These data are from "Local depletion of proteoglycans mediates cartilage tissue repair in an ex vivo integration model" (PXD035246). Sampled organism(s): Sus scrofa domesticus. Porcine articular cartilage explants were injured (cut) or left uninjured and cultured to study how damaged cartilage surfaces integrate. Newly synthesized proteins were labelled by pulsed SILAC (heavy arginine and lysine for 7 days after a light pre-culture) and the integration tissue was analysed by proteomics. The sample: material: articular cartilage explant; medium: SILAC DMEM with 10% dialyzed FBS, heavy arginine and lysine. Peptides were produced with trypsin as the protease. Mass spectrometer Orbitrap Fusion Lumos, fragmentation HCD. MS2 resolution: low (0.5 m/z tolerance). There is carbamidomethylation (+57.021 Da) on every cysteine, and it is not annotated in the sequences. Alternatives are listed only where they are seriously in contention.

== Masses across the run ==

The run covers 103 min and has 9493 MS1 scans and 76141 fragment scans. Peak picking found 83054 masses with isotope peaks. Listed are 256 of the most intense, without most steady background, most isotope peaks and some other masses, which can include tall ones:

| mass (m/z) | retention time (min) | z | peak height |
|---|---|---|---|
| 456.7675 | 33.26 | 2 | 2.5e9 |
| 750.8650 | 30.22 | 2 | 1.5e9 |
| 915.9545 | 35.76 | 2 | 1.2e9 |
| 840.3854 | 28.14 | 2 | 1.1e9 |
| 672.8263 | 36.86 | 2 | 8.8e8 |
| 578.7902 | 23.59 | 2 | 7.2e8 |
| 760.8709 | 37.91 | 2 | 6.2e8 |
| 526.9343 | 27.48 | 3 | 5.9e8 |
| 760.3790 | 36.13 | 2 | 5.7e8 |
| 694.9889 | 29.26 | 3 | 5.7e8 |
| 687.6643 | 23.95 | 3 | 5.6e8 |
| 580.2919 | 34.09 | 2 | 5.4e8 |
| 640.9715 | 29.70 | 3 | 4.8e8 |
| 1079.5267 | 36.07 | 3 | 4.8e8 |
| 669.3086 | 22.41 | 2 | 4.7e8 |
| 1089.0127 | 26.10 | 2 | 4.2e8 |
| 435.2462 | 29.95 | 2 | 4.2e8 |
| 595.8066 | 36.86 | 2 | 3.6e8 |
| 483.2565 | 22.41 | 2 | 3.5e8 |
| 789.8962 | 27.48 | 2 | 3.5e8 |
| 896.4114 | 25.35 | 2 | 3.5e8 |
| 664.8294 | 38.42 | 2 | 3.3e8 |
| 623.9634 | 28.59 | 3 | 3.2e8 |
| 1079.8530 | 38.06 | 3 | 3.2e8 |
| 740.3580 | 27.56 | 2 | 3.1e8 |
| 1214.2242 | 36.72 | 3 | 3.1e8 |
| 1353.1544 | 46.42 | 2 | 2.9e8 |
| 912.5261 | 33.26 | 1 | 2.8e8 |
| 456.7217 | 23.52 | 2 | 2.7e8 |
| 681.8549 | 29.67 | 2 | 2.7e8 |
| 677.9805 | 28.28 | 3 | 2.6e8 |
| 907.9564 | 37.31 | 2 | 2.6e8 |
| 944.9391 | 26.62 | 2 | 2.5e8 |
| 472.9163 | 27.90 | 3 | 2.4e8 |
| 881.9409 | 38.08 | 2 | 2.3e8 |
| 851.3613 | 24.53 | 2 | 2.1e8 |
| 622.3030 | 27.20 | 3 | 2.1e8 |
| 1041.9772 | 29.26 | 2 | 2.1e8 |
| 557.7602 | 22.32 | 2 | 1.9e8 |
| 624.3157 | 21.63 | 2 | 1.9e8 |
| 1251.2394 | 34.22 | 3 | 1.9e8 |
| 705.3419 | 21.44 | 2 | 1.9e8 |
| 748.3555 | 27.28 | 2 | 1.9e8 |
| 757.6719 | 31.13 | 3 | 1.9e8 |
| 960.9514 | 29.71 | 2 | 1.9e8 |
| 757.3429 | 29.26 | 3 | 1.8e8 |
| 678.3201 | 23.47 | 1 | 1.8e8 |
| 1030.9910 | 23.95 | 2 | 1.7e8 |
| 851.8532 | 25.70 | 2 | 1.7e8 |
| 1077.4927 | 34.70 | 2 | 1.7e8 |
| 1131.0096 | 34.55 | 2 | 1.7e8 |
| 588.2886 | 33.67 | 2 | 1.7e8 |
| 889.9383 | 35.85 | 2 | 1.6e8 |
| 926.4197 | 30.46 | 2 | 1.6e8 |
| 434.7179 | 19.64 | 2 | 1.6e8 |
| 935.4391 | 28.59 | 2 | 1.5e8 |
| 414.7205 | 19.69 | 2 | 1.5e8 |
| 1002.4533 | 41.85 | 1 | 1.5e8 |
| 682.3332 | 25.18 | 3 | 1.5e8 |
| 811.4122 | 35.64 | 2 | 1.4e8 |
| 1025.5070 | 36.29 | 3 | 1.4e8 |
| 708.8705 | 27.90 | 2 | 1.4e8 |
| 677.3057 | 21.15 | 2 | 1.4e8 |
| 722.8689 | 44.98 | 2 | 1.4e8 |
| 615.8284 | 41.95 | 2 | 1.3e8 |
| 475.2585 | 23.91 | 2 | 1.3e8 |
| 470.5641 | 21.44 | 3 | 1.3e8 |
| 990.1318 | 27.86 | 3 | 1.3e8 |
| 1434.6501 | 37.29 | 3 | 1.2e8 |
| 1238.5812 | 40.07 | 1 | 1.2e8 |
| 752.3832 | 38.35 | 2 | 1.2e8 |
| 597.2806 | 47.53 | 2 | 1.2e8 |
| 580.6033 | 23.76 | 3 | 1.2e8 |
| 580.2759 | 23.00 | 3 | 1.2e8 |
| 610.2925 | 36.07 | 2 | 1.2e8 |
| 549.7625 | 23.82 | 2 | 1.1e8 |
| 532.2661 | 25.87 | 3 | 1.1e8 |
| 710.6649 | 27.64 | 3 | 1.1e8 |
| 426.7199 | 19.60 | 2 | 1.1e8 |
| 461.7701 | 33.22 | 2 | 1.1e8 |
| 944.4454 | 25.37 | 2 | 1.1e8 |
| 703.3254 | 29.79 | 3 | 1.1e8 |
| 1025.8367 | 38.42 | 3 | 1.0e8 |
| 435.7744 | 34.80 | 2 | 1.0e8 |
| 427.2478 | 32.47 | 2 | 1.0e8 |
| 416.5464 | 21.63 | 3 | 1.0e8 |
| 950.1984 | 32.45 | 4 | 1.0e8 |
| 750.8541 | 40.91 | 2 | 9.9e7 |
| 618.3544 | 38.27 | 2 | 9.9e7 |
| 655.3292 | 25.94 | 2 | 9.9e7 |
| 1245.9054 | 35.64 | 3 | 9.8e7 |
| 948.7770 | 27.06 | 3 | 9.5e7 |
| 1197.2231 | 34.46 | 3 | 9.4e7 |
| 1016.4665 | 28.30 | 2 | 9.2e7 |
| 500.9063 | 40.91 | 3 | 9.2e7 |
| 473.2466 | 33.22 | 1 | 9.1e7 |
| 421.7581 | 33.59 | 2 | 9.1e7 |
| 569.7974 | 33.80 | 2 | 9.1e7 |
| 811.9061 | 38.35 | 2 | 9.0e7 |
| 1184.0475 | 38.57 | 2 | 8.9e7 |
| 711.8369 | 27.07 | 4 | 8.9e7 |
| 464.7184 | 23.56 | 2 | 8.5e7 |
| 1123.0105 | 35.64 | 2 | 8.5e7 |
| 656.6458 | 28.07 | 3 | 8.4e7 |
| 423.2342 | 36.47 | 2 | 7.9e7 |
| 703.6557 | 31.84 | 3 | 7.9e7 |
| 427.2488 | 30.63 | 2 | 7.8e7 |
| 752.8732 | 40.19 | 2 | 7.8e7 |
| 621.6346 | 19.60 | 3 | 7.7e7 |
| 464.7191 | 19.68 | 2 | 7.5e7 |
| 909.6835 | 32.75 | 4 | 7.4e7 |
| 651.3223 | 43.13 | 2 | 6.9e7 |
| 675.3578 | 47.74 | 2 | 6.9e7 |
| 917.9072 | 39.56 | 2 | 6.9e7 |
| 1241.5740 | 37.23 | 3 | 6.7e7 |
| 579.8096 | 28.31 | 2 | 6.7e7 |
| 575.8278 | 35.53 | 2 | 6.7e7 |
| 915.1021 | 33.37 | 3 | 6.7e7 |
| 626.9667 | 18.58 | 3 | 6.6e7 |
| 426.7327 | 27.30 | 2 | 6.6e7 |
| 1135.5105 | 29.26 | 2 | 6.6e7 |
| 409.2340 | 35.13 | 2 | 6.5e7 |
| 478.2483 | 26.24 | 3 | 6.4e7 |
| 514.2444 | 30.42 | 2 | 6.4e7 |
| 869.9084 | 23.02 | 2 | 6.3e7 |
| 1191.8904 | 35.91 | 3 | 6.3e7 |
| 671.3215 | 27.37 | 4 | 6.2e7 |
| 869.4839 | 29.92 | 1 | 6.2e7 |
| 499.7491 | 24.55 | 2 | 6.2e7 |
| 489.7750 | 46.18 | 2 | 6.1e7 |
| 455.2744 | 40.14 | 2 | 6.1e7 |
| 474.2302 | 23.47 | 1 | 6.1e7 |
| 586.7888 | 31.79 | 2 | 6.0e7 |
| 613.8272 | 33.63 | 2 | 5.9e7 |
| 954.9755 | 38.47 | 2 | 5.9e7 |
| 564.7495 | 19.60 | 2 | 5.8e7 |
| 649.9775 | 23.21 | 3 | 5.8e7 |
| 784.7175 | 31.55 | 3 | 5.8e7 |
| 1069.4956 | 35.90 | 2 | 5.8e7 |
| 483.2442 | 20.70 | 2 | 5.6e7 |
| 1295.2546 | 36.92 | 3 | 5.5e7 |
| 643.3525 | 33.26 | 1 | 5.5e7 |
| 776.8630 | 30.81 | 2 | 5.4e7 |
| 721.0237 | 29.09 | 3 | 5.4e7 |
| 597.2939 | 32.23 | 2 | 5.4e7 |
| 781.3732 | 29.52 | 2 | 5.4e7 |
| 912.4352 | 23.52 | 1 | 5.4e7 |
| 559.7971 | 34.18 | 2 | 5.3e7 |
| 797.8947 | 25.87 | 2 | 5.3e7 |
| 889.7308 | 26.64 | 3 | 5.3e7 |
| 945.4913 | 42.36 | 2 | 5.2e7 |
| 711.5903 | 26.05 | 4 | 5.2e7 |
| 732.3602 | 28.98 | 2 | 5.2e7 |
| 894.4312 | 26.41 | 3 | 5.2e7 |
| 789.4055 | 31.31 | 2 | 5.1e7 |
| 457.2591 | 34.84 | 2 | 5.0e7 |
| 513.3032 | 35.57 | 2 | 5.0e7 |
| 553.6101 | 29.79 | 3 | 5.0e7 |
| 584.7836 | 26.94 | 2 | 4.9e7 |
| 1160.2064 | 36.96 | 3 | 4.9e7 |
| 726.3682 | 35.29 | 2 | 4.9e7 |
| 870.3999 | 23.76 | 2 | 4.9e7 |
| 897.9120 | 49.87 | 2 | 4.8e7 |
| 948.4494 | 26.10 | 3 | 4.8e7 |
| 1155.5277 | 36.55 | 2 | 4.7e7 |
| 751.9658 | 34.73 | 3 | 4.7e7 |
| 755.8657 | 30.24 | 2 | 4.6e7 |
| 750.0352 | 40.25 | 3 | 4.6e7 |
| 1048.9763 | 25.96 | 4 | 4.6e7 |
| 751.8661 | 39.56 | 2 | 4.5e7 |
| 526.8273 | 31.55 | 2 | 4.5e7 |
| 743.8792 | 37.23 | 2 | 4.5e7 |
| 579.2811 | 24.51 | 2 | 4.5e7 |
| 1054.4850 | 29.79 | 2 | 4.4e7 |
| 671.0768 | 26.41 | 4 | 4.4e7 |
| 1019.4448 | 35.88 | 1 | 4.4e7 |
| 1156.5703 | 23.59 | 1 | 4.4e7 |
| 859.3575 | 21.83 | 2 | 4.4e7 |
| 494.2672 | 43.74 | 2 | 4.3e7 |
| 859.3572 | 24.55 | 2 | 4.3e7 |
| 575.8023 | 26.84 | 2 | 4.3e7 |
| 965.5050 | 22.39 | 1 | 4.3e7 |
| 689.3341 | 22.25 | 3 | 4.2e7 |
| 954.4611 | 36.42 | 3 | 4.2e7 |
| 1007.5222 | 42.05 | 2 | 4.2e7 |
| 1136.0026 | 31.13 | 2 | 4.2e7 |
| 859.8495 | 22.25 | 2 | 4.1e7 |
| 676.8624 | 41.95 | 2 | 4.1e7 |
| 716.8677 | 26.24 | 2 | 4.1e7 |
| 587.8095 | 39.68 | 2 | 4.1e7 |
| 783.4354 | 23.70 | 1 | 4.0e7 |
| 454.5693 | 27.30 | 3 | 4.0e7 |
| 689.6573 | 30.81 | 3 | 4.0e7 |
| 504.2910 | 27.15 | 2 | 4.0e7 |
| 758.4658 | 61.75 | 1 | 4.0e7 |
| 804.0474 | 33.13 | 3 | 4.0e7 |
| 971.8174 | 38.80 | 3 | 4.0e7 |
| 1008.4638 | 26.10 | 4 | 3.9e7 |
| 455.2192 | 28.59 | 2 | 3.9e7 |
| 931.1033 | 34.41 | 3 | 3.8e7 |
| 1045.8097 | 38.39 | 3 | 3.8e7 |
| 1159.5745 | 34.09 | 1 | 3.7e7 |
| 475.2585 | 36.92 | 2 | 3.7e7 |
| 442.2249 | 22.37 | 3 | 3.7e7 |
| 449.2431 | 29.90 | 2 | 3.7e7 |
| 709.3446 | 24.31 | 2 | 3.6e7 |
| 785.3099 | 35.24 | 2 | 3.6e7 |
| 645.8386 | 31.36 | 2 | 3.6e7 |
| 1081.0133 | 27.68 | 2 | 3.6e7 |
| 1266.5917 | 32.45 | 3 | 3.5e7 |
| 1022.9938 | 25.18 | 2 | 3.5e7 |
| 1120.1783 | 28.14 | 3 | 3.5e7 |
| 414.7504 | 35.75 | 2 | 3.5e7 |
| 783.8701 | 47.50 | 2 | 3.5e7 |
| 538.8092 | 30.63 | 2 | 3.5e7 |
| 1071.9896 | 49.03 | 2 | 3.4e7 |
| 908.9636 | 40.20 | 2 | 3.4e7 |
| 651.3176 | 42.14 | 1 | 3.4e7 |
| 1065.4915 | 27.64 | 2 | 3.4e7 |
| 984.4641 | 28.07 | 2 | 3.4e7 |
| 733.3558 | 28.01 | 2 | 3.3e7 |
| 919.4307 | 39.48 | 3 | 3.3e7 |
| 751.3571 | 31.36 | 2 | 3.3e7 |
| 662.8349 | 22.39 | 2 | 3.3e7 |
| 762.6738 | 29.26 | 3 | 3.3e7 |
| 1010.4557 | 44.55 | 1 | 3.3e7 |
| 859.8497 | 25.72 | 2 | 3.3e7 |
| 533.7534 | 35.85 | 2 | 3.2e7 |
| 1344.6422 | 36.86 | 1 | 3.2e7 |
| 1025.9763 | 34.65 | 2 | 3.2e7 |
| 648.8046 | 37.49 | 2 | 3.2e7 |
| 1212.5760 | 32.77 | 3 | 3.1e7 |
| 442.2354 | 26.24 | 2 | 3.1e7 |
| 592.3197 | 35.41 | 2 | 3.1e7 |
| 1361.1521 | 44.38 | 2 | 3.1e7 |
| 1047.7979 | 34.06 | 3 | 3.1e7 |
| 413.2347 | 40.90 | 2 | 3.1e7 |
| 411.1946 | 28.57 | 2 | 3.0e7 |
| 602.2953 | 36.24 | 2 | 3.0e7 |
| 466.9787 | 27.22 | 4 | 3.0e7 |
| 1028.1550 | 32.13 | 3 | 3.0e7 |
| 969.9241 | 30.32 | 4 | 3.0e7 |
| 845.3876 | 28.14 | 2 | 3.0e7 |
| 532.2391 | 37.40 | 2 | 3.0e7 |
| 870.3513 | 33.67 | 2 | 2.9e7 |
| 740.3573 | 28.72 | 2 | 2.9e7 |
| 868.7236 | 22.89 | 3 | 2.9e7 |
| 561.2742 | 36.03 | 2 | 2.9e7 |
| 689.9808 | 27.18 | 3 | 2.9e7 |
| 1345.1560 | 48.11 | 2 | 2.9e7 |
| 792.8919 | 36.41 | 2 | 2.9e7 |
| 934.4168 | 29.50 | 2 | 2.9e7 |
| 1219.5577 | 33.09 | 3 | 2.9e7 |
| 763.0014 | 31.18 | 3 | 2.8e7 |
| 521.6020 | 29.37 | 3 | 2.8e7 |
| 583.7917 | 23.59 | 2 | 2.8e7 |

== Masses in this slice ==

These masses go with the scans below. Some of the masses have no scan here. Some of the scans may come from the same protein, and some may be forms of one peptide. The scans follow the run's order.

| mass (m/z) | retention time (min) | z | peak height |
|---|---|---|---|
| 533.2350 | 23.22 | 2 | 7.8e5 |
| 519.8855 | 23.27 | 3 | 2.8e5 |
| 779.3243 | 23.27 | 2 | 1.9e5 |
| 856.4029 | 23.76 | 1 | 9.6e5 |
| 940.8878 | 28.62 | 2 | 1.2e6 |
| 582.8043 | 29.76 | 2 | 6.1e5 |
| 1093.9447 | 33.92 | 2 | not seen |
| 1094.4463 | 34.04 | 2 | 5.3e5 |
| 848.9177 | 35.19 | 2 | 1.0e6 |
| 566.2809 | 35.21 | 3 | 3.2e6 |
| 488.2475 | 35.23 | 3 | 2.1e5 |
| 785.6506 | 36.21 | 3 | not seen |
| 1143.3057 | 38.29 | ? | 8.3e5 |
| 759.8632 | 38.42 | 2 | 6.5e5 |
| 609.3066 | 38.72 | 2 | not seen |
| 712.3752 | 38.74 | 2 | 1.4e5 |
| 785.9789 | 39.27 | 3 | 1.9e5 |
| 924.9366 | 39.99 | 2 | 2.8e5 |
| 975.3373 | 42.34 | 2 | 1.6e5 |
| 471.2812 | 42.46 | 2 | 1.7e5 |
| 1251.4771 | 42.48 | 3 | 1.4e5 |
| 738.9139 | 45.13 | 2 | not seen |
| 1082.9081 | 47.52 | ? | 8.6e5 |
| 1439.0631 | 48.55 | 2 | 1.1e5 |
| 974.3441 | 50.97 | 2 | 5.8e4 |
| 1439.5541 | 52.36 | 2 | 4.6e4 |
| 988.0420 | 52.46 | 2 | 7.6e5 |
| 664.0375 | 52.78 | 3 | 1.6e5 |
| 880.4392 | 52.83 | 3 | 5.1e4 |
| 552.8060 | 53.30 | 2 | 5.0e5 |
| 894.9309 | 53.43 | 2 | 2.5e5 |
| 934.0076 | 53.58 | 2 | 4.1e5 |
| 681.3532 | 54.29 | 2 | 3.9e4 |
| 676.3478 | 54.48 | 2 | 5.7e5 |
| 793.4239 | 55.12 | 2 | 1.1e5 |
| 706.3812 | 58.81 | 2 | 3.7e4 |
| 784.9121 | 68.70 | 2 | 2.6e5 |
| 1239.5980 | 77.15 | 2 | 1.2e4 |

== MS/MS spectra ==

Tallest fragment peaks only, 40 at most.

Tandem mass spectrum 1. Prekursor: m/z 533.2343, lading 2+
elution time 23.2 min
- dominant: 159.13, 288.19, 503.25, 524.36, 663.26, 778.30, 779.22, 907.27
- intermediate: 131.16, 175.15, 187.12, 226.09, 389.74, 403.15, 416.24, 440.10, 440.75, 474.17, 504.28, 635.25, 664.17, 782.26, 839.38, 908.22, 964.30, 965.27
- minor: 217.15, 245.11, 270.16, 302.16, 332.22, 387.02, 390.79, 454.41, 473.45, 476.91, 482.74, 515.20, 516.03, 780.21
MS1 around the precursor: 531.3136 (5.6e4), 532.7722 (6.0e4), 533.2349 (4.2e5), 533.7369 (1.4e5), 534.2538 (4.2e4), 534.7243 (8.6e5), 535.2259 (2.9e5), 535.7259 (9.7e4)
Matched peaks: 175.15: y1 | 288.19: y2 | 416.24: y3 | 503.25: y4 | 663.26: y5 | 332.22: y5++ | 778.30: y6 | 389.74: y6++ | 907.27: y7 | 454.41: y7++ | 964.30: y8 | 482.74: y8++ | 159.13: b2 | 403.15: b4 | 131.16: a2 | 524.36: precursor-H2O++ | 504.28: y4 isotope | 664.17: y5 isotope | 779.22: y6 isotope | 908.22: y7 isotope | 965.27: y8 isotope
Best match: TGEDCSQLR - very strong, 99%
From: Tenascin (TNC, Q29116)

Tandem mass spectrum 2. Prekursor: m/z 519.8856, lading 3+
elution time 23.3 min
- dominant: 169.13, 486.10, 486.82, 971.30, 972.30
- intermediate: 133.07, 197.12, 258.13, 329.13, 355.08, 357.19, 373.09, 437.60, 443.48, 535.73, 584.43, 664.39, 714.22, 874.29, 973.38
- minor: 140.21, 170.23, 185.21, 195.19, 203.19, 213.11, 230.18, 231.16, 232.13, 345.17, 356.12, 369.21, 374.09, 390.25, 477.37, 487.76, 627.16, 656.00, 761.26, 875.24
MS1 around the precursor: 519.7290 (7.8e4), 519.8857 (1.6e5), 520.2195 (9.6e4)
Matched peaks: 369.21: y3 | 185.21: y3++ | 627.16: y5 | 714.22: y6 | 874.29: y7 | 437.60: y7++ | 971.30: y8 | 486.10: y8++ | 535.73: y9++ | 584.43: y10++ | 664.39: y11++ | 443.48: y11+++ | 213.11: b2-H2O | 373.09: b3-H2O | 374.09: b3-H2O isotope | 875.24: y7 isotope | 972.30: y8 isotope
Best match: ETCPVPCSEEHGR - very strong, 99%
From: Tenascin (TNC, Q29116)

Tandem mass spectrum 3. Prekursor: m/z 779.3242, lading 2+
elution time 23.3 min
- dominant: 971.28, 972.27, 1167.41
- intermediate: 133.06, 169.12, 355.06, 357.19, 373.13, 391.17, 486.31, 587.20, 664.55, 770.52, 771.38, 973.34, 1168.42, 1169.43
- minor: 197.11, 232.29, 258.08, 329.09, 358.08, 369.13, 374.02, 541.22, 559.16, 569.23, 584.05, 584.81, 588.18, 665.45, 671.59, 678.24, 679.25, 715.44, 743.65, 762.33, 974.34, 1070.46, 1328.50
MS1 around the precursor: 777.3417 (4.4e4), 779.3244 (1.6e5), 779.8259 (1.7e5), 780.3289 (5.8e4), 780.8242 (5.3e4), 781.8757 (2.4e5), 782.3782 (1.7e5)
Same neutral mass as scan 2, in a different charge state and at about the same time. The peaks in common include scan 2's y3, y8, y8++ and y11++.
Matched peaks: 232.29: y2 | 369.13: y3 | 971.28: y8 | 486.31: y8++ | 1070.46: y9 | 1167.41: y10 | 664.55: y11++ | 391.17: b3 | 587.20: b5 | 373.13: b3-H2O | 569.23: b5-H2O | 559.16: a5 | 770.52: precursor-H2O++ | 374.02: b3-H2O isotope | 588.18: b5 isotope | 972.27: y8 isotope | 1168.42: y10 isotope
Best match: ETCPVPCSEEHGR - very strong, 99%
From: Tenascin (TNC, Q29116)

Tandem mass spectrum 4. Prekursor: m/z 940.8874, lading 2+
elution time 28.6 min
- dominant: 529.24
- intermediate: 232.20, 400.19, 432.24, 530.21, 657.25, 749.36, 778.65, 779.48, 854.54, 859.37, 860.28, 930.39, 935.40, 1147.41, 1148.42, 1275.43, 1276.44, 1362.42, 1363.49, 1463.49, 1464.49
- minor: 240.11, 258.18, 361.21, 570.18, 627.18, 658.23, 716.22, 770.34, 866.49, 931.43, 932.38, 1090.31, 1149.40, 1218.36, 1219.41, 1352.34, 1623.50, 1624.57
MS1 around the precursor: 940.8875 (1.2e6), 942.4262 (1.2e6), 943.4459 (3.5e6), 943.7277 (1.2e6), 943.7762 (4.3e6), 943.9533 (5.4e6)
Matched peaks: 232.20: y2 | 361.21: y3 | 432.24: y4 | 529.24: y5 | 657.25: y6 | 770.34: y7 | 930.39: y8 | 1090.31: y9 | 1147.41: y10 | 1218.36: y11 | 1275.43: y12 | 1362.42: y13 | 1463.49: y14 | 1623.50: y15 | 258.18: b2 | 1352.34: b12 | 240.11: b2-H2O | 400.19: b3-H2O | 716.22: b7-H2O | 530.21: y5 isotope | 658.23: y6 isotope | 1148.42: y10 isotope | 1219.41: y11 isotope | 1276.44: y12 isotope | 1363.49: y13 isotope | 1464.49: y14 isotope | 1624.57: y15 isotope
Best match: EQCTSGAGCCLQPAEGR - very strong, 99%
From: Tenascin (TNC, Q29116)

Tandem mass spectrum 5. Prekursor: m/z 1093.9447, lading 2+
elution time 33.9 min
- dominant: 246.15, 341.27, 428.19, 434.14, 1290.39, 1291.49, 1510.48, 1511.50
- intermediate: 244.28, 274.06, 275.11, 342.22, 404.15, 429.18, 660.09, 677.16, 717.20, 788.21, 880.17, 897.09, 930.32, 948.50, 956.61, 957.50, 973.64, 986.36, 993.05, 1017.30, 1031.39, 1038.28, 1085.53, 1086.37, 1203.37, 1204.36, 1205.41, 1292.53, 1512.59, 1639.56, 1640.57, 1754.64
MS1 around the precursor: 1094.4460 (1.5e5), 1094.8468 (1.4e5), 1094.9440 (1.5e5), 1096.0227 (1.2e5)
Matched peaks: 244.28: y2 | 341.27: y3 | 428.19: y4 | 1017.30: y9 | 1203.37: y11 | 1290.39: y12 | 1510.48: y14 | 1639.56: y15 | 274.06: b2 | 434.14: b3 | 677.16: b5 | 897.09: b7 | 948.50: y17-H2O++ | 660.09: b5-NH3 | 717.20: b6-NH3 | 880.17: b7-NH3 | 246.15: a2 | 429.18: y4 isotope | 1204.36: y11 isotope | 1291.49: y12 isotope | 1511.50: y14 isotope | 1640.57: y15 isotope
Best match: CICNEGYSGEDCSQVSPPK - very strong, 99%
From: Tenascin (TNC, Q29116)

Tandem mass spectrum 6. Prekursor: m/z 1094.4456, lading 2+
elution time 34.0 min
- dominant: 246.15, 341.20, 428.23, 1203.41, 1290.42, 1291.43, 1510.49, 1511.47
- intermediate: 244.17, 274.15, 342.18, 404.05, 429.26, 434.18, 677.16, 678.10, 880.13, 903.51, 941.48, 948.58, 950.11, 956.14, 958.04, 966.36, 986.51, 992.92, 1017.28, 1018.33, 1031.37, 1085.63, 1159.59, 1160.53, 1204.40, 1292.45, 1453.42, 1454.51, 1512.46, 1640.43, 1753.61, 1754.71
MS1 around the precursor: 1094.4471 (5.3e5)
Matched peaks: 244.17: y2 | 341.20: y3 | 428.23: y4 | 1017.28: y9 | 1203.41: y11 | 1290.42: y12 | 1453.42: y13 | 1510.49: y14 | 1753.61: y16 | 274.15: b2 | 434.18: b3 | 677.16: b5 | 948.58: y17-H2O++ | 880.13: b7-NH3 | 966.36: b8-H2O | 246.15: a2 | 956.14: a8 | 429.26: y4 isotope | 1018.33: y9 isotope | 1204.40: y11 isotope | 1291.43: y12 isotope | 1511.47: y14 isotope | 1754.71: y16 isotope
Best match: CICNEGYSGEDCSQVSPPK with an M+1 precursor - strong, 95%
From: Tenascin (TNC, Q29116)

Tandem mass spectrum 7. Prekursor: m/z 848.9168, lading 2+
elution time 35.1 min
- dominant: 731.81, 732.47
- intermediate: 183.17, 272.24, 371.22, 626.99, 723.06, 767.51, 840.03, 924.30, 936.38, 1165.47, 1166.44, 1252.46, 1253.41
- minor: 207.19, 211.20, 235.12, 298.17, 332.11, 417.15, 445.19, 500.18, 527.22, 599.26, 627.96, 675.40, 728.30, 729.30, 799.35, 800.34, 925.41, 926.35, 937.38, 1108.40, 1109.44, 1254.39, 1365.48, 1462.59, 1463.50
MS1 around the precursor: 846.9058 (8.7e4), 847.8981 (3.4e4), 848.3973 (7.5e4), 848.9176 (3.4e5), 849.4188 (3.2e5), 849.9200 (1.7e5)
Matched peaks: 272.24: y2 | 371.22: y3 | 500.18: y4 | 599.26: y5 | 728.30: y6 | 799.35: y7 | 936.38: y8 | 1108.40: y10 | 1165.47: y11 | 1252.46: y12 | 626.99: y12++ | 1365.48: y13 | 1462.59: y14 | 731.81: y14++ | 767.51: y15++ | 235.12: b2 | 332.11: b3 | 445.19: b4 | 723.06: y14-H2O++ | 417.15: a4 | 840.03: precursor-H2O++ | 937.38: y8 isotope | 1109.44: y10 isotope | 1166.44: y11 isotope | 1253.41: y12 isotope | 1463.50: y14 isotope
Best match: YAPISGGDHAEVEVPR - very strong, 99%
From: Tenascin (TNC, Q29116)

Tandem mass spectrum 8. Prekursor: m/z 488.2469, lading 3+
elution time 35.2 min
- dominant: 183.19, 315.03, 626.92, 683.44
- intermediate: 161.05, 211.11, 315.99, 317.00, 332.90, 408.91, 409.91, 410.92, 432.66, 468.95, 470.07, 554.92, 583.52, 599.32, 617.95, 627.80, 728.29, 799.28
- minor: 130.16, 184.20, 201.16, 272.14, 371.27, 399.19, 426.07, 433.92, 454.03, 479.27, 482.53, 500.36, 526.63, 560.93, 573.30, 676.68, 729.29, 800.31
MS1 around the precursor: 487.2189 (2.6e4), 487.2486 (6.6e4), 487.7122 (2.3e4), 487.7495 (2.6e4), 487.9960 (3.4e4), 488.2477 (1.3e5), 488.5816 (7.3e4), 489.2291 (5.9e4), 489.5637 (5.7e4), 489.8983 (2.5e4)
Against scan 7, this peptide measures about 234.10 Da lighter. Recurring here: scan 7's y2, y3, y4, y5, y6, y7 and y12++. Moved by the same mass: that scan's b4 to 211.11 (b2 here).
Matched peaks: 272.14: y2 | 371.27: y3 | 500.36: y4 | 599.32: y5 | 728.29: y6 | 799.28: y7 | 468.95: y8++ | 554.92: y10++ | 583.52: y11++ | 626.92: y12++ | 683.44: y13++ | 211.11: b2 | 332.90: b7++ | 432.66: b9++ | 617.95: y12-H2O++ | 183.19: a2 | 729.29: y6 isotope | 800.31: y7 isotope
Best match: PISGGDHAEVEVPR - very strong, 99%
From: Tenascin (TNC, Q29116)

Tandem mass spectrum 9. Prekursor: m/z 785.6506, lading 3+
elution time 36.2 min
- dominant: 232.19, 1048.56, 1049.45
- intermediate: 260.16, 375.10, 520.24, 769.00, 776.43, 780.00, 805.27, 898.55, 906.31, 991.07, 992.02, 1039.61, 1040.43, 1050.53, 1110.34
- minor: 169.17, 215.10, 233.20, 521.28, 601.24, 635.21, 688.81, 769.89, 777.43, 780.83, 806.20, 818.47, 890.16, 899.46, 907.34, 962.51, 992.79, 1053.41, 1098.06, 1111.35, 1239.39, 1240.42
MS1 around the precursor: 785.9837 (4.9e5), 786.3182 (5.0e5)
Matched peaks: 520.24: y4 | 635.21: y5 | 805.27: y7 | 906.31: y8 | 1053.41: y9 | 1110.34: y10 | 1239.39: y11 | 688.81: y12++ | 769.00: y13++ | 818.47: y14++ | 898.55: y15++ | 962.51: y16++ | 991.07: y17++ | 1048.56: y18++ | 1098.06: y19++ | 260.16: b2 | 375.10: b3 | 1039.61: y18-H2O++ | 232.19: a2 | 780.00: precursor-H2O+++ | 806.20: y7 isotope | 907.34: y8 isotope | 1111.35: y10 isotope | 1240.42: y11 isotope
Best match: CVDGQCVCHEGFTGLDCGQR - very strong, 99%
From: Tenascin (TNC, Q29116)

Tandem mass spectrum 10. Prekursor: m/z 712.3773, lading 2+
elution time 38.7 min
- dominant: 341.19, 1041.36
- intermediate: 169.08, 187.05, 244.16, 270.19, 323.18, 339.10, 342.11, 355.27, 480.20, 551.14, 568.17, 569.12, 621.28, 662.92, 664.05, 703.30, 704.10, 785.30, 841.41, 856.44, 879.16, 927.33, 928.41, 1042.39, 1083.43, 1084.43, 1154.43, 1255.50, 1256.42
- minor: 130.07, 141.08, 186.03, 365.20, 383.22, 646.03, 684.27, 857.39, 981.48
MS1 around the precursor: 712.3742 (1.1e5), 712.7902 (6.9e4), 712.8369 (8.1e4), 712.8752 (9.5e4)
Matched peaks: 244.16: y2 | 341.19: y3 | 684.27: y6 | 785.30: y7 | 856.44: y8 | 927.33: y9 | 1041.36: y10 | 1154.43: y11 | 1255.50: y12 | 169.08: b2 | 270.19: b3 | 383.22: b4 | 568.17: b6 | 1083.43: b11 | 130.07: y1-NH3 | 323.18: y3-H2O | 365.20: b4-H2O | 480.20: b5-NH3 | 551.14: b6-NH3 | 621.28: b7-H2O | 141.08: a2 | 355.27: a4 | 703.30: precursor-H2O++ | 857.39: y8 isotope | 928.41: y9 isotope | 1042.39: y10 isotope | 1084.43: b11 isotope | 1256.42: y12 isotope
Best match: PATINAATDLDPPK - very strong, 99%
From: Tenascin (TNC, Q29116)

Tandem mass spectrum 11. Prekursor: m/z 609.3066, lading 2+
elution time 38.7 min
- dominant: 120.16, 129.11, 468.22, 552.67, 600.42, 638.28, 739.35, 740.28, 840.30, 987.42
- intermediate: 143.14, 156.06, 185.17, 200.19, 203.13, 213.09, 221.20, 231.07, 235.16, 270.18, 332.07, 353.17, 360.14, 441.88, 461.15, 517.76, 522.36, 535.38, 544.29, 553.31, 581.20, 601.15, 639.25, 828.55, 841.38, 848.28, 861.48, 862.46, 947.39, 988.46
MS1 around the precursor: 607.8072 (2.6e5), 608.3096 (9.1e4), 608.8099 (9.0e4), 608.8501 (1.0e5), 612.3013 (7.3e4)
Matched peaks: 185.17: y1 | 353.17: y3 | 468.22: y4 | 581.20: y5 | 638.28: y6 | 739.35: y7 | 840.30: y8 | 987.42: y9 | 231.07: b2 | 213.09: b2-H2O | 360.14: b3-H2O | 461.15: b4-H2O | 203.13: a2 | 600.42: precursor-H2O++ | 120.16: immonium F | 639.25: y6 isotope | 740.28: y7 isotope | 841.38: y8 isotope | 988.46: y9 isotope
Best match: ETFTTGLDAPR[+10.0083] - very strong, 99%
From: Tenascin (TNC, Q29116)

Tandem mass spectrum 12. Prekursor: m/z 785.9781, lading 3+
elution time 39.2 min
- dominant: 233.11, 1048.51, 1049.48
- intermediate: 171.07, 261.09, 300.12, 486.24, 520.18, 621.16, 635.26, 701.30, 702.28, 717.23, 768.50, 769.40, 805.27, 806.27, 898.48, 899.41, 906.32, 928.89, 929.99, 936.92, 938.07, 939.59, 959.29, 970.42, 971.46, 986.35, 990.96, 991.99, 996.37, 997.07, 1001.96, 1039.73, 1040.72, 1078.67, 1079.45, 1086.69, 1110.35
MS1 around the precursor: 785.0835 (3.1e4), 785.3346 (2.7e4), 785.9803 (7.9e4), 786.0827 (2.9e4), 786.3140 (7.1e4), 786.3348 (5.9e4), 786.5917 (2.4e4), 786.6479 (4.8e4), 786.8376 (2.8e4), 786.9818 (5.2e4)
Relative to scan 9, the neutral mass is about 0.98 Da heavier. Shared peaks include that scan's y4, y5, y7, y8, y10, y15++ and y18++.
Matched peaks: 520.18: y4 | 635.26: y5 | 805.27: y7 | 906.32: y8 | 1110.35: y10 | 898.48: y15++ | 1048.51: y18++ | 806.27: y7 isotope
Best match: CVDGQ[+0.9840]CVCHEGFTGLDCGQR - moderate, 70%; CVDGQCVCHEGFTGLDCGQR with an M+1 precursor - very weak, 20%
From: Tenascin (TNC, Q29116)

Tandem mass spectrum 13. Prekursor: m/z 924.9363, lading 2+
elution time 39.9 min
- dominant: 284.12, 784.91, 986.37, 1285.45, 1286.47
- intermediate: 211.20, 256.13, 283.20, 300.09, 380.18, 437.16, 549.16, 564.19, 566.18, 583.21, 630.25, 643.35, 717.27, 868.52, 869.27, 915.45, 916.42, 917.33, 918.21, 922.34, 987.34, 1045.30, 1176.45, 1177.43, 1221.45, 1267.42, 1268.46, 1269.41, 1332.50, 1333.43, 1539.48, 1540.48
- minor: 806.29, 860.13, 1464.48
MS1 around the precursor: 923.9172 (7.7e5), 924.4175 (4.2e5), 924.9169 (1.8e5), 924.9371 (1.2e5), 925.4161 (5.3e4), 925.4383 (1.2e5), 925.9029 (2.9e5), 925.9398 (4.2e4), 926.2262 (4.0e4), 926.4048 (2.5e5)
Matched peaks: 564.19: y6 | 806.29: y8 | 1267.42: y12 | 1539.48: y15 | 868.52: y17++ | 211.20: b2 | 1285.45: b12 | 1464.48: y14-H2O | 1268.46: y12 isotope | 1286.47: b12 isotope | 1540.48: y15 isotope
Best match: LPVGSQCSVDLESASGDK - strong, 90%
From: Tenascin (TNC, Q29116)

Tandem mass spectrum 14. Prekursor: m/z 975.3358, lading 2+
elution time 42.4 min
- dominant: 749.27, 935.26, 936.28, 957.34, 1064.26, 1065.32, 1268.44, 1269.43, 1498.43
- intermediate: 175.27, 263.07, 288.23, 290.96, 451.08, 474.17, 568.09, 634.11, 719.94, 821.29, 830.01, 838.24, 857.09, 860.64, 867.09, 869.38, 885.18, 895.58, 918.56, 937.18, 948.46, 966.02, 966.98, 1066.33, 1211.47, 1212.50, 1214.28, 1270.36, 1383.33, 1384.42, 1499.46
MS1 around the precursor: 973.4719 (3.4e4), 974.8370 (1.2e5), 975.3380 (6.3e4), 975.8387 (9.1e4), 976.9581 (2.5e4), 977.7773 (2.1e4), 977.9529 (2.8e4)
Matched peaks: 175.27: y1 | 288.23: y2 | 474.17: y4 | 634.11: y5 | 749.27: y6 | 935.26: y8 | 1064.26: y9 | 1211.47: y10 | 1268.44: y11 | 1383.33: y12 | 1498.43: y13 | 830.01: y14++ | 885.18: y15-H2O++ | 936.28: y8 isotope | 1065.32: y9 isotope | 1269.43: y11 isotope | 1384.42: y12 isotope | 1499.46: y13 isotope
Best match: CECDDGFEGEDCGELR with an M+2 precursor - strong, 90%
From: Tenascin (TNC, Q29116)

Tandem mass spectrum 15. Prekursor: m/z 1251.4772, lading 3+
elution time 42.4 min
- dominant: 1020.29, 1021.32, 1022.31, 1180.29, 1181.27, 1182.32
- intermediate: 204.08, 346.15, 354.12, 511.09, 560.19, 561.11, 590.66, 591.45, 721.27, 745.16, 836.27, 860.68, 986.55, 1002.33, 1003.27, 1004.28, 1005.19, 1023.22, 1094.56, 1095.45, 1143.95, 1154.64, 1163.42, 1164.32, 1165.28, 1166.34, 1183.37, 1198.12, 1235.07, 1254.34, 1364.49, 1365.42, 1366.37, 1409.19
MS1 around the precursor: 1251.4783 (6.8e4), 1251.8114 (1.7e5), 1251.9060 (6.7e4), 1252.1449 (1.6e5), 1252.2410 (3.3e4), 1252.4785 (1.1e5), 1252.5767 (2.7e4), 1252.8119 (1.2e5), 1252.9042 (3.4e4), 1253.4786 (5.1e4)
Matched peaks: 204.08: y2 | 561.11: y5 | 721.27: y6 | 836.27: y7 | 1020.29: y9 | 511.09: y9++ | 1180.29: y10 | 590.66: y10++ | 1364.49: y12 | 346.15: b3 | 560.19: b5 | 745.16: b7 | 1004.28: b9 | 1164.32: b10 | 1002.33: y9-H2O | 1003.27: y9-NH3 | 1005.19: b9 isotope | 1021.32: y9 isotope | 1165.28: b10 isotope
Best match: GQCVDGQCVCNEGFTGEDCSQLACPSDCNDQGK - strong, 90%
From: Tenascin (TNC, Q29116)

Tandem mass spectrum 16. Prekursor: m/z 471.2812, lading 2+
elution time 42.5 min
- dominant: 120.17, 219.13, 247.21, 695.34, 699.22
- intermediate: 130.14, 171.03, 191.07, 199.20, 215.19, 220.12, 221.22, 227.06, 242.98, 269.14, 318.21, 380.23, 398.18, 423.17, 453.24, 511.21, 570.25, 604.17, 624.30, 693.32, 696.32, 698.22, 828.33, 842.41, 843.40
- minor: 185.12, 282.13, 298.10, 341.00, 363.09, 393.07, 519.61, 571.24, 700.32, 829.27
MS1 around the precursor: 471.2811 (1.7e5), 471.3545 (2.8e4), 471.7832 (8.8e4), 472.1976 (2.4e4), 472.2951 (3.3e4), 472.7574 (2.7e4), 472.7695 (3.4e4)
Matched peaks: 269.14: y2 | 398.18: y3 | 511.21: y4 | 624.30: y5 | 695.34: y6 | 842.41: y7 | 247.21: b2 | 318.21: b3 | 380.23: y3-H2O | 219.13: a2 | 120.17: immonium F | 696.32: y6 isotope | 843.40: y7 isotope
Best match: VFAILENK[+8.0142] - very strong, 99%
From: Tenascin (TNC, Q29116)

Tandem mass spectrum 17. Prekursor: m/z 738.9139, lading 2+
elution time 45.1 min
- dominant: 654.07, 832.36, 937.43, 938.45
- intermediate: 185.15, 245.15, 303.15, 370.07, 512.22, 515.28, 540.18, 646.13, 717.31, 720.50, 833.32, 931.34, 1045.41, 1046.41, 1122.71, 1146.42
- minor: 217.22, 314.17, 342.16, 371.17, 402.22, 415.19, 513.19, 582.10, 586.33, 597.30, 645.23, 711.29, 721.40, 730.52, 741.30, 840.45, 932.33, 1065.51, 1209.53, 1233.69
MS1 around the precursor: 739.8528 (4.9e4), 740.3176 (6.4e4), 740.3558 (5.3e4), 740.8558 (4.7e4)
Matched peaks: 741.30: y6 | 840.45: y7 | 937.43: y8 | 1065.51: y9 | 1122.71: y10 | 1209.53: y11 | 654.07: y12++ | 540.18: b6 | 512.22: a6 | 938.45: y8 isotope
Best match: GLPSGQPVEVQLPR - very strong, 99%
From: Tenascin (TNC, Q29116)

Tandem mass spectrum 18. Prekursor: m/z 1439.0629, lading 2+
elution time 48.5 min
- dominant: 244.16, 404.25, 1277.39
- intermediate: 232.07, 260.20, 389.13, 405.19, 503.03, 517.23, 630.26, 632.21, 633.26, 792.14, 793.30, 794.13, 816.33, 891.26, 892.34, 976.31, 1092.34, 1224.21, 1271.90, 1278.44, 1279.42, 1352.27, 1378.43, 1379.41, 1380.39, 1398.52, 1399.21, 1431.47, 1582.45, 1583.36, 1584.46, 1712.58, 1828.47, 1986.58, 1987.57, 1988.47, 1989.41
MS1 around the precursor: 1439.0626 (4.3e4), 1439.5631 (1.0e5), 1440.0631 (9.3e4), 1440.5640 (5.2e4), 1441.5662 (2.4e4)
Matched peaks: 244.16: y2 | 404.25: y3 | 517.23: y4 | 630.26: y5 | 816.33: y7 | 976.31: y8 | 1277.39: y11 | 1378.43: y12 | 1986.58: y17 | 260.20: b2 | 389.13: b3 | 503.03: b4 | 632.21: b5 | 792.14: b6 | 891.26: b7 | 1352.27: b11 | 232.07: a2 | 1582.45: b13-H2O or y14 | 405.19: y3 isotope | 633.26: b5 isotope | 793.30: b6 isotope | 1379.41: y12 isotope | 1987.57: y17 isotope
Best match: CVENECVCDEGFTGEDCGELICPK - very strong, 99%
From: Tenascin (TNC, Q29116)

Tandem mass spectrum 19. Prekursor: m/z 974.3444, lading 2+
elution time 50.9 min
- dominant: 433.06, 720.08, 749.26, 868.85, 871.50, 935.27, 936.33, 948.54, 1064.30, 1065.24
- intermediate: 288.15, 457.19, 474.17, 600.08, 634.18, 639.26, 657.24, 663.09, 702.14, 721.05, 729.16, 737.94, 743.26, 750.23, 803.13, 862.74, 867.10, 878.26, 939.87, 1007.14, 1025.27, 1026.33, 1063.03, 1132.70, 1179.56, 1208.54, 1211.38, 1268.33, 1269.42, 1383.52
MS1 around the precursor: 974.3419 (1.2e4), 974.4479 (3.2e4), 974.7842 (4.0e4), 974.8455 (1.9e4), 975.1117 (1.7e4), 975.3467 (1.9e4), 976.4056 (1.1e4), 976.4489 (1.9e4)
Matched peaks: 288.15: y2 | 474.17: y4 | 634.18: y5 | 749.26: y6 | 878.26: y7 | 935.27: y8 | 1064.30: y9 | 1211.38: y10 | 1268.33: y11 | 1383.52: y12 | 457.19: y4-NH3 | 867.10: b7-NH3 | 936.33: y8 isotope | 1065.24: y9 isotope | 1269.42: y11 isotope
Best match: CECDDGFEGEDCGELR - very strong, 99%
From: Tenascin (TNC, Q29116)

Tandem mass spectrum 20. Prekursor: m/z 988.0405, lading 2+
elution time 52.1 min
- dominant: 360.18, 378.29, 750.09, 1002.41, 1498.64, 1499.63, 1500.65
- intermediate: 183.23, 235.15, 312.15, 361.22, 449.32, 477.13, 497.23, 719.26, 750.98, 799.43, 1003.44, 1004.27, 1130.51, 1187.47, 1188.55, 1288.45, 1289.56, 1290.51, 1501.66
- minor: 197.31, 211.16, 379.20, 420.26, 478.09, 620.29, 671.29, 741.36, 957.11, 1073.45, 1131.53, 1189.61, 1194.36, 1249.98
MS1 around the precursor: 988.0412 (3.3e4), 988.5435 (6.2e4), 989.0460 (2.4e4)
Matched peaks: 420.26: y4 | 620.29: y6 | 719.26: y7 | 1002.41: y10 | 1073.45: y11 | 1130.51: y12 | 1187.47: y13 | 1288.45: y14 | 1498.64: y16 | 750.09: y16++ | 799.43: y17++ | 477.13: b4 | 360.18: b3-H2O | 361.22: b3-H2O isotope | 478.09: b4 isotope | 1003.44: y10 isotope | 1131.53: y12 isotope | 1188.55: y13 isotope | 1289.56: y14 isotope | 1499.63: y16 isotope
Best match: ITYVPITGGAPSVVTVDGTK - very strong, 99%
From: Tenascin (TNC, Q29116)

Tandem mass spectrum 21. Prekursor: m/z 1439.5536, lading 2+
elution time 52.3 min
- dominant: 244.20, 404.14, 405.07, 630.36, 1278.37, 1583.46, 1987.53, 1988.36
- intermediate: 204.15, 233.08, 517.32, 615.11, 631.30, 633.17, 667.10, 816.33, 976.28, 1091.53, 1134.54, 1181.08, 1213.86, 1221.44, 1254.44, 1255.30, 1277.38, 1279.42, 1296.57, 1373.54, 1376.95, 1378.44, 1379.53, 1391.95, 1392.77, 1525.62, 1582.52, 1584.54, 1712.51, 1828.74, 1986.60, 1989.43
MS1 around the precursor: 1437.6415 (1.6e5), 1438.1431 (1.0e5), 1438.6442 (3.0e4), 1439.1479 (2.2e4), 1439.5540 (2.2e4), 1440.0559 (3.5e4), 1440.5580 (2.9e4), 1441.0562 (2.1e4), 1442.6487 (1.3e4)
Relative to scan 18, the neutral mass is about 0.98 Da heavier. The peaks in common include scan 18's y3, y4, y5, y7, y8, y11, y12 and y17.
Matched peaks: 244.20: y2 | 404.14: y3 | 517.32: y4 | 630.36: y5 | 816.33: y7 | 976.28: y8 | 1091.53: y9 | 1277.38: y11 | 1378.44: y12 | 1525.62: y13 | 1582.52: y14 | 1986.60: y17 | 633.17: b5 | 1296.57: b10 | 615.11: b5-H2O | 1278.37: b10-H2O | 1583.46: b13-H2O | 631.30: y5 isotope | 1584.54: b13-H2O isotope
Best match: CVEN[+0.9840]ECVCDEGFTGEDCGELICPK - strong, 90%
From: Tenascin (TNC, Q29116)

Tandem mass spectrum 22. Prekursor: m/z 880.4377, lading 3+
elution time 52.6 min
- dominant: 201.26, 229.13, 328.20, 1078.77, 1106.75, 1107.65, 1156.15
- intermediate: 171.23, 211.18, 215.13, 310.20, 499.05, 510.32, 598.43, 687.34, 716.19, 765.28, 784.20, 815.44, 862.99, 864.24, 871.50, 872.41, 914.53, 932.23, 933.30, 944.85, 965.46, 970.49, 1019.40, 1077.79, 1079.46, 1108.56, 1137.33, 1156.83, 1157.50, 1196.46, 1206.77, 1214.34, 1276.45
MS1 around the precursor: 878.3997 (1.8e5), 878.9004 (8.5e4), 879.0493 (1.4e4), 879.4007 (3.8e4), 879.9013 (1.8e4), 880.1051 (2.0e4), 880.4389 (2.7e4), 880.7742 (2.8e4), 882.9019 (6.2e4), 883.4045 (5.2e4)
Matched peaks: 510.32: y4 | 1019.40: y9 | 864.24: y16++ | 965.46: y18++ | 1106.75: y21++ | 1156.15: y22++ | 229.13: b2 | 328.20: b3 | 211.18: b2-H2O | 310.20: b3-H2O | 201.26: a2 | 914.53: y17++ or y8-H2O
Best match: EVVVGPETTSYSLSGLSPSTHYTAR with an M+1 precursor - strong, 90%
From: Tenascin (TNC, Q29116)

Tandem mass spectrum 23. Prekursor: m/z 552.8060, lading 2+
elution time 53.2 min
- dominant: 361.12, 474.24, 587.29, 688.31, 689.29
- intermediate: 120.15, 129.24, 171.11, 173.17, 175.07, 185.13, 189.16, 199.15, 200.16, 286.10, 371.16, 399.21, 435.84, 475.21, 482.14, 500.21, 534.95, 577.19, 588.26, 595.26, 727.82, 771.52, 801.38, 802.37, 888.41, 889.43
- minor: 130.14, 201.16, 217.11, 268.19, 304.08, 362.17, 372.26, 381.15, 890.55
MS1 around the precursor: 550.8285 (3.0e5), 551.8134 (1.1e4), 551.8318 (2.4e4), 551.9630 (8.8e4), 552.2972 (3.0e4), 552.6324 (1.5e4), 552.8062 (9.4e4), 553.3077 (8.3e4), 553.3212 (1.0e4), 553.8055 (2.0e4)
Matched peaks: 175.07: y1 | 361.12: y2 | 474.24: y3 | 587.29: y4 | 688.31: y5 | 801.38: y6 | 888.41: y7 | 217.11: b2 | 304.08: b3 | 435.84: y7-H2O++ | 199.15: b2-H2O | 286.10: b3-H2O | 399.21: b4-H2O | 500.21: b5-H2O | 189.16: a2 | 362.17: y2 isotope | 475.21: y3 isotope | 588.26: y4 isotope | 689.29: y5 isotope | 802.37: y6 isotope | 889.43: y7 isotope
Best match: ESSLTLLWR - very strong, 99%
From: Tenascin (TNC, Q29116)

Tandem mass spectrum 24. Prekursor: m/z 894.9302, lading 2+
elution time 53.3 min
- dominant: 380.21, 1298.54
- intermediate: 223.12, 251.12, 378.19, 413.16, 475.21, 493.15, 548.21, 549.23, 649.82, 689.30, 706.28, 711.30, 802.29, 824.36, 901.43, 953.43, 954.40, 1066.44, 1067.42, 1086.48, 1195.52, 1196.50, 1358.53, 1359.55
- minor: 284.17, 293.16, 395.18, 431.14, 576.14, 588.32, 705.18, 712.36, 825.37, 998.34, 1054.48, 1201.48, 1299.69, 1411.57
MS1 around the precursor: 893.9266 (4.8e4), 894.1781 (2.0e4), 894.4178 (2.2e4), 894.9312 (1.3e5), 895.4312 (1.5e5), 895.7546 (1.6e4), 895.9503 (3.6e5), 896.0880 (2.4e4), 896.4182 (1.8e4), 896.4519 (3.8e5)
Matched peaks: 378.19: y4 | 548.21: y6 | 711.30: y7 | 824.36: y8 | 953.43: y9 | 1066.44: y10 | 1195.52: y11 | 1358.53: y12 | 431.14: b4 | 1298.54: b11 | 1411.57: b12 | 284.17: b3-H2O | 576.14: b5-H2O | 705.18: b6-H2O | 413.16: b4-H2O or y8++ | 712.36: y7 isotope | 825.37: y8 isotope | 954.40: y9 isotope | 1067.42: y10 isotope | 1196.50: y11 isotope | 1299.69: b11 isotope | 1359.55: y12 isotope
Best match: EATEYEIELYGISSGK - very strong, 99%
From: Tenascin (TNC, Q29116)

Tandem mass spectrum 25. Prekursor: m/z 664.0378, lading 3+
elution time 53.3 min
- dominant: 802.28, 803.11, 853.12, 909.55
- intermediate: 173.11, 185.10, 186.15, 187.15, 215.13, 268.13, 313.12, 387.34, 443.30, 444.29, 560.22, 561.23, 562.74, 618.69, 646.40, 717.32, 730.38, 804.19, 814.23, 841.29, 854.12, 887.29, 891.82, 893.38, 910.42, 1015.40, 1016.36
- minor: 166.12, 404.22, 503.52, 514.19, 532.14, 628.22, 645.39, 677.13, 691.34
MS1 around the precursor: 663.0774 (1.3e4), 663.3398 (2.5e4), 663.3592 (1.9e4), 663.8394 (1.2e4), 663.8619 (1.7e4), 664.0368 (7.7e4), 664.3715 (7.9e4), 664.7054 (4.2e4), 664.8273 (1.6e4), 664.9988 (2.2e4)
Matched peaks: 404.22: y4 | 560.22: y6 | 730.38: y8 | 893.38: y9 | 562.74: y11++ | 717.32: y14++ | 802.28: y16++ | 853.12: y17++ | 909.55: y18++ | 173.11: b2 | 268.13: b3-H2O
Best match: ATLTGLRPGTEYGIGVSAVK - very strong, 99%
From: Tenascin (TNC, Q29116)

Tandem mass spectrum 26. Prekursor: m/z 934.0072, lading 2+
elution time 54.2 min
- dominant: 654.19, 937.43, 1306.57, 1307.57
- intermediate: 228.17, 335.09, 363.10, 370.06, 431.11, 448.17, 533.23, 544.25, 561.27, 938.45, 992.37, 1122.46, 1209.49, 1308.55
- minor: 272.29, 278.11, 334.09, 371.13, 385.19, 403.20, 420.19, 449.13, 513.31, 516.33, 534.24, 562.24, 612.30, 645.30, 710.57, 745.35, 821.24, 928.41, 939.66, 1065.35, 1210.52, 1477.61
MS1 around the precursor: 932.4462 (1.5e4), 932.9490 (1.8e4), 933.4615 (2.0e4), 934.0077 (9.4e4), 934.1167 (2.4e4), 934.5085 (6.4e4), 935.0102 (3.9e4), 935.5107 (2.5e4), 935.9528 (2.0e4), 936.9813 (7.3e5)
Against scan 17, this peptide measures about 390.19 Da heavier. Recurring here: that scan's y8, y9, y10, y11 and y12++.
Matched peaks: 272.29: y2 | 385.19: y3 | 513.31: y4 | 612.30: y5 | 937.43: y8 | 1065.35: y9 | 1122.46: y10 | 1209.49: y11 | 1306.57: y12 | 654.19: y12++ | 710.57: y13++ | 228.17: b2 | 448.17: b4 | 561.27: b5 | 745.35: b7 | 431.11: b4-NH3 | 544.25: b5-NH3 | 363.10: a3 | 420.19: a4 | 533.23: a5 or y9++ | 449.13: b4 isotope | 562.24: b5 isotope | 938.45: y8 isotope | 1210.52: y11 isotope | 1307.57: y12 isotope
Best match: LNYGLPSGQPVEVQLPR - very strong, 99%
From: Tenascin (TNC, Q29116)

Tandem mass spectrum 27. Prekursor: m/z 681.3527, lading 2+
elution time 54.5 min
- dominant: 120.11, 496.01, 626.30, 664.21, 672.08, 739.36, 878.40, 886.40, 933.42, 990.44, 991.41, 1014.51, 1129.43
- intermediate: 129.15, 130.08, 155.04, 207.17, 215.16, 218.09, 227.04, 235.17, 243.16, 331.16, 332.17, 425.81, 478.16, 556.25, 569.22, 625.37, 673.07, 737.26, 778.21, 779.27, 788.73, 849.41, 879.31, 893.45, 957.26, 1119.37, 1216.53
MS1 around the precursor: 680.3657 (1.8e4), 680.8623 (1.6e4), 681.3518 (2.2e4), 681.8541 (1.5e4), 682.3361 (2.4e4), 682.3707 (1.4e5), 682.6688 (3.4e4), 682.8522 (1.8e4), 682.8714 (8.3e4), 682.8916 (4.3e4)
Matched peaks: 737.26: y5 | 893.45: y7 | 990.44: y8 | 496.01: y8++ | 1119.37: y9 | 243.16: b2 | 625.37: b6 | 215.16: a2 | 672.08: precursor-H2O++ | 120.11: immonium F | 991.41: y8 isotope
Best match: ELEPGVEYFIR[+10.0083] - weak, 45%
From: Tenascin (TNC, Q29116), if the peptide is right

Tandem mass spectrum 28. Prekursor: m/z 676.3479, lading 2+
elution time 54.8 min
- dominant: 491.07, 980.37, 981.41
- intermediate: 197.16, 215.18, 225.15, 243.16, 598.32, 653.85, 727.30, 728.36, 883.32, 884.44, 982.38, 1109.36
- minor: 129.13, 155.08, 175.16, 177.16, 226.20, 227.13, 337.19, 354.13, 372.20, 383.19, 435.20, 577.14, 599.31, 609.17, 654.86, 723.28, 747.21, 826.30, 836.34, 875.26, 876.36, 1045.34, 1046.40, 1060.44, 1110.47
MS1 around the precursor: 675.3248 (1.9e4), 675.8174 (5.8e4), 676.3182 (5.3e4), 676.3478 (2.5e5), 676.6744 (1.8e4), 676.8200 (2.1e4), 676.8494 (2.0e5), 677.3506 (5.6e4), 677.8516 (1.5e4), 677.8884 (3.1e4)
Matched peaks: 175.16: y1 | 435.20: y3 | 598.32: y4 | 727.30: y5 | 826.30: y6 | 883.32: y7 | 980.37: y8 | 491.07: y8++ | 1109.36: y9 | 243.16: b2 | 372.20: b3 | 225.15: b2-H2O | 354.13: b3-H2O | 215.18: a2 | 599.31: y4 isotope | 728.36: y5 isotope | 884.44: y7 isotope | 981.41: y8 isotope | 1110.47: y9 isotope
Best match: ELEPGVEYFIR - very strong, 99%
From: Tenascin (TNC, Q29116)

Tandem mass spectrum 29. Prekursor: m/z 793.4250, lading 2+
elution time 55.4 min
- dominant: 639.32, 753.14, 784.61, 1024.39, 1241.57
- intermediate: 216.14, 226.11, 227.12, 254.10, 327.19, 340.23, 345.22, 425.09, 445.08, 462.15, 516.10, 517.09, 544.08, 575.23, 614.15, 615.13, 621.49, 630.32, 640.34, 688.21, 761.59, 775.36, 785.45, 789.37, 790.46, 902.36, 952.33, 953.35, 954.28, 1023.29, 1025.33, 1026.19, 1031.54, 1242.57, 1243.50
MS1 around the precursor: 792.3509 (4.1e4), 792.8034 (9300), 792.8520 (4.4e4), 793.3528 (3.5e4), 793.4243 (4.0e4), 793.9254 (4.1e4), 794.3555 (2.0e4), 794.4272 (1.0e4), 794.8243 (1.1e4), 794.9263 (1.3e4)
Matched peaks: 462.15: y4 | 575.23: y5 | 688.21: y6 | 789.37: y7 | 902.36: y8 | 1031.54: y9 | 1241.57: y11 | 621.49: y11++ | 216.14: b2 | 345.22: b3 | 445.08: y4-NH3 | 327.19: b3-H2O | 425.09: b4-NH3 | 784.61: precursor-H2O++ | 790.46: y7 isotope | 1242.57: y11 isotope
Best match: QSEPLEITLLASER - very strong, 99%
From: Tenascin (TNC, Q29116)

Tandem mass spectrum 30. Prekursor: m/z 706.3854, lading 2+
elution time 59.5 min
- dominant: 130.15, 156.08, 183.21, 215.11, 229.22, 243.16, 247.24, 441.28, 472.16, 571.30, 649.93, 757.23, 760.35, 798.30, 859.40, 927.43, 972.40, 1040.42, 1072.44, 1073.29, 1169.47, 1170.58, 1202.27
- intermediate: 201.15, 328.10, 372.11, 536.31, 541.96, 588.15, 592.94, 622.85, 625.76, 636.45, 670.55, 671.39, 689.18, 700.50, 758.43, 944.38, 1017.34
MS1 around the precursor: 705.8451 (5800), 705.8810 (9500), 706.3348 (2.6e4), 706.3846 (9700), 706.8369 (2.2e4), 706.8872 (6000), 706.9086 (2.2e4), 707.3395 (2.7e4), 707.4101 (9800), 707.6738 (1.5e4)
Matched peaks: 472.16: y4 | 571.30: y5 | 798.30: y7 | 927.43: y8 | 1040.42: y9 | 1169.47: y10 | 649.93: y11++ | 243.16: b2 | 372.11: b3 | 215.11: a2 | 1170.58: y10 isotope
Best match: LEELENLVSSLR[+10.0083] - very strong, 99%
From: Tenascin (TNC, Q29116)

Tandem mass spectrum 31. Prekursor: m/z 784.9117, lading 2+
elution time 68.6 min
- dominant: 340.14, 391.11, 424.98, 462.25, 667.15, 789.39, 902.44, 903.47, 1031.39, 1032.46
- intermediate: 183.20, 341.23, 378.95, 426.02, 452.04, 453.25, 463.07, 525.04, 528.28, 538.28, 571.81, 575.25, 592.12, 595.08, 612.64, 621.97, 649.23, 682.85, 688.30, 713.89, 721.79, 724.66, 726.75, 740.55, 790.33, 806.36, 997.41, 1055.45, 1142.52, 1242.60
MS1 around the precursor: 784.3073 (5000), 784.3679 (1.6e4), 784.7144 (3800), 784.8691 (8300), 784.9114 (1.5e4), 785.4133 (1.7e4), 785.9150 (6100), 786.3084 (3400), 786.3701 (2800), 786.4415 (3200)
Compared with scan 29, this peptide measures about 17.03 Da lighter. Recurring here: scan 29's y4, y5, y6, y7, y8 and y9.
Matched peaks: 391.11: y3 | 462.25: y4 | 575.25: y5 | 688.30: y6 | 789.39: y7 | 902.44: y8 | 1031.39: y9 | 424.98: b4 | 538.28: b5 | 667.15: b6 | 649.23: b6-H2O | 463.07: y4 isotope | 790.33: y7 isotope | 903.47: y8 isotope | 1032.46: y9 isotope
Best match: [-17.0265]-QSEPLEITLLASER - very strong, 99%
From: Tenascin (TNC, Q29116)

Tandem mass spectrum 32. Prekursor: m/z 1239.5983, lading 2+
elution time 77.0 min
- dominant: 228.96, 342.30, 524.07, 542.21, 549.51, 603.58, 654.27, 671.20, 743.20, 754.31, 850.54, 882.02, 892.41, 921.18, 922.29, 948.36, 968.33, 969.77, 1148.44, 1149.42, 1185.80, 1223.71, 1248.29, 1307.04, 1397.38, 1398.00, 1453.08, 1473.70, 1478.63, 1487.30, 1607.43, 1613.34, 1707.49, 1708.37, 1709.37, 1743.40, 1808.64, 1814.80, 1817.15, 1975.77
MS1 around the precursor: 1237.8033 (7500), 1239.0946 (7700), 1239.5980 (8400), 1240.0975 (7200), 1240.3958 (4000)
Matched peaks: 921.18: y7 | 1148.44: y9 | 1707.49: y14 | 968.33: y16++ | 228.96: b2 | 342.30: b3 | 542.21: b5 | 671.20: b6 | 524.07: b5-H2O | 922.29: y7 isotope | 1708.37: y14 isotope
Best match: DLIVTEVTEETVNLAWDNEMR with an M+1 precursor - strong, 90%
From: Tenascin (TNC, Q29116)

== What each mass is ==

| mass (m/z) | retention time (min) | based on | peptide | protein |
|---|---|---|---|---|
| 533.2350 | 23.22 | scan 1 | TGEDCSQLR | TNC |
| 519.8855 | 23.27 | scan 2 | ETCPVPCSEEHGR | TNC |
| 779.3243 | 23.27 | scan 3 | ETCPVPCSEEHGR | TNC |
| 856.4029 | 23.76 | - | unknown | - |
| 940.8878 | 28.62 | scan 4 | EQCTSGAGCCLQPAEGR | TNC |
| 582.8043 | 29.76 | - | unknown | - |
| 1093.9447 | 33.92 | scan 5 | CICNEGYSGEDCSQVSPPK | TNC |
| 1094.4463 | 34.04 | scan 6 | CICNEGYSGEDCSQVSPPK with an M+1 precursor | TNC |
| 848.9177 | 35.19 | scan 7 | YAPISGGDHAEVEVPR | TNC |
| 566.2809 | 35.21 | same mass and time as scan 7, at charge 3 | YAPISGGDHAEVEVPR | TNC |
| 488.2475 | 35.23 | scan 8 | PISGGDHAEVEVPR | TNC |
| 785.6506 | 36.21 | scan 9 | CVDGQCVCHEGFTGLDCGQR | TNC |
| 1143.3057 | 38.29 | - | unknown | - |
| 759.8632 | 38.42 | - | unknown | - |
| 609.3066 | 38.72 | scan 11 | ETFTTGLDAPR[+10.0083] | TNC |
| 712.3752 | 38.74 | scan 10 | PATINAATDLDPPK | TNC |
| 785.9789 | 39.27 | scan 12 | CVDGQ[+0.9840]CVCHEGFTGLDCGQR (uncertain) | TNC |
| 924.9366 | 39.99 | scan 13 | LPVGSQCSVDLESASGDK | TNC |
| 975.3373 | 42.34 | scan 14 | CECDDGFEGEDCGELR with an M+2 precursor | TNC |
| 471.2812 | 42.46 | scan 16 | VFAILENK[+8.0142] | TNC |
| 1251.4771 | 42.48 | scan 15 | GQCVDGQCVCNEGFTGEDCSQLACPSDCNDQGK | TNC |
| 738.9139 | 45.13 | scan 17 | GLPSGQPVEVQLPR | TNC |
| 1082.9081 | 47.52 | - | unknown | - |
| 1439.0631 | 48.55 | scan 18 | CVENECVCDEGFTGEDCGELICPK | TNC |
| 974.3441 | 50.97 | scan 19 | CECDDGFEGEDCGELR | TNC |
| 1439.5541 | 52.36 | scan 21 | CVEN[+0.9840]ECVCDEGFTGEDCGELICPK | TNC |
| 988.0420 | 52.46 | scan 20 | ITYVPITGGAPSVVTVDGTK | TNC |
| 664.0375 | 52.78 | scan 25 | ATLTGLRPGTEYGIGVSAVK | TNC |
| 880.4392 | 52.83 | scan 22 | EVVVGPETTSYSLSGLSPSTHYTAR with an M+1 precursor | TNC |
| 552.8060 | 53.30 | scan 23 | ESSLTLLWR | TNC |
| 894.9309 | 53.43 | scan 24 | EATEYEIELYGISSGK | TNC |
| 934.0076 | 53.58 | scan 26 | LNYGLPSGQPVEVQLPR | TNC |
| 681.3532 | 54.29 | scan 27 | ELEPGVEYFIR[+10.0083] (only a guess) | TNC, if the peptide is right |
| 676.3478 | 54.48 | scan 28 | ELEPGVEYFIR | TNC |
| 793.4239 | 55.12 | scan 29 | QSEPLEITLLASER | TNC |
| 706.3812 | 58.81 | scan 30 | LEELENLVSSLR[+10.0083] | TNC |
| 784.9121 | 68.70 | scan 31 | [-17.0265]-QSEPLEITLLASER | TNC |
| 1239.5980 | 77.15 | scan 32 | DLIVTEVTEETVNLAWDNEMR with an M+1 precursor | TNC |

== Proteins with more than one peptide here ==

- Scans 1, 2, 3, 4, 5, 6, 7, 8, 9, 10, 11, 12, 13, 14, 15, 16, 17, 18, 19, 20, 21, 22, 23, 24, 25, 26, 28, 29, 30, 31 and 32: 25 peptides of Tenascin (TNC, Q29116). These scans cover residues 58-75, 126-154, 198-230, 250-262, 294-317, 392-407, 430-438, 573-592, 609-648, 681-699, 887-897, 927-942, 950-969, 976-989, 998-1006, 1017-1033, 1205-1218, 1227-1242, 1287-1306 and 1475-1499 of its 1746 residues. Scan 27 may belong here too.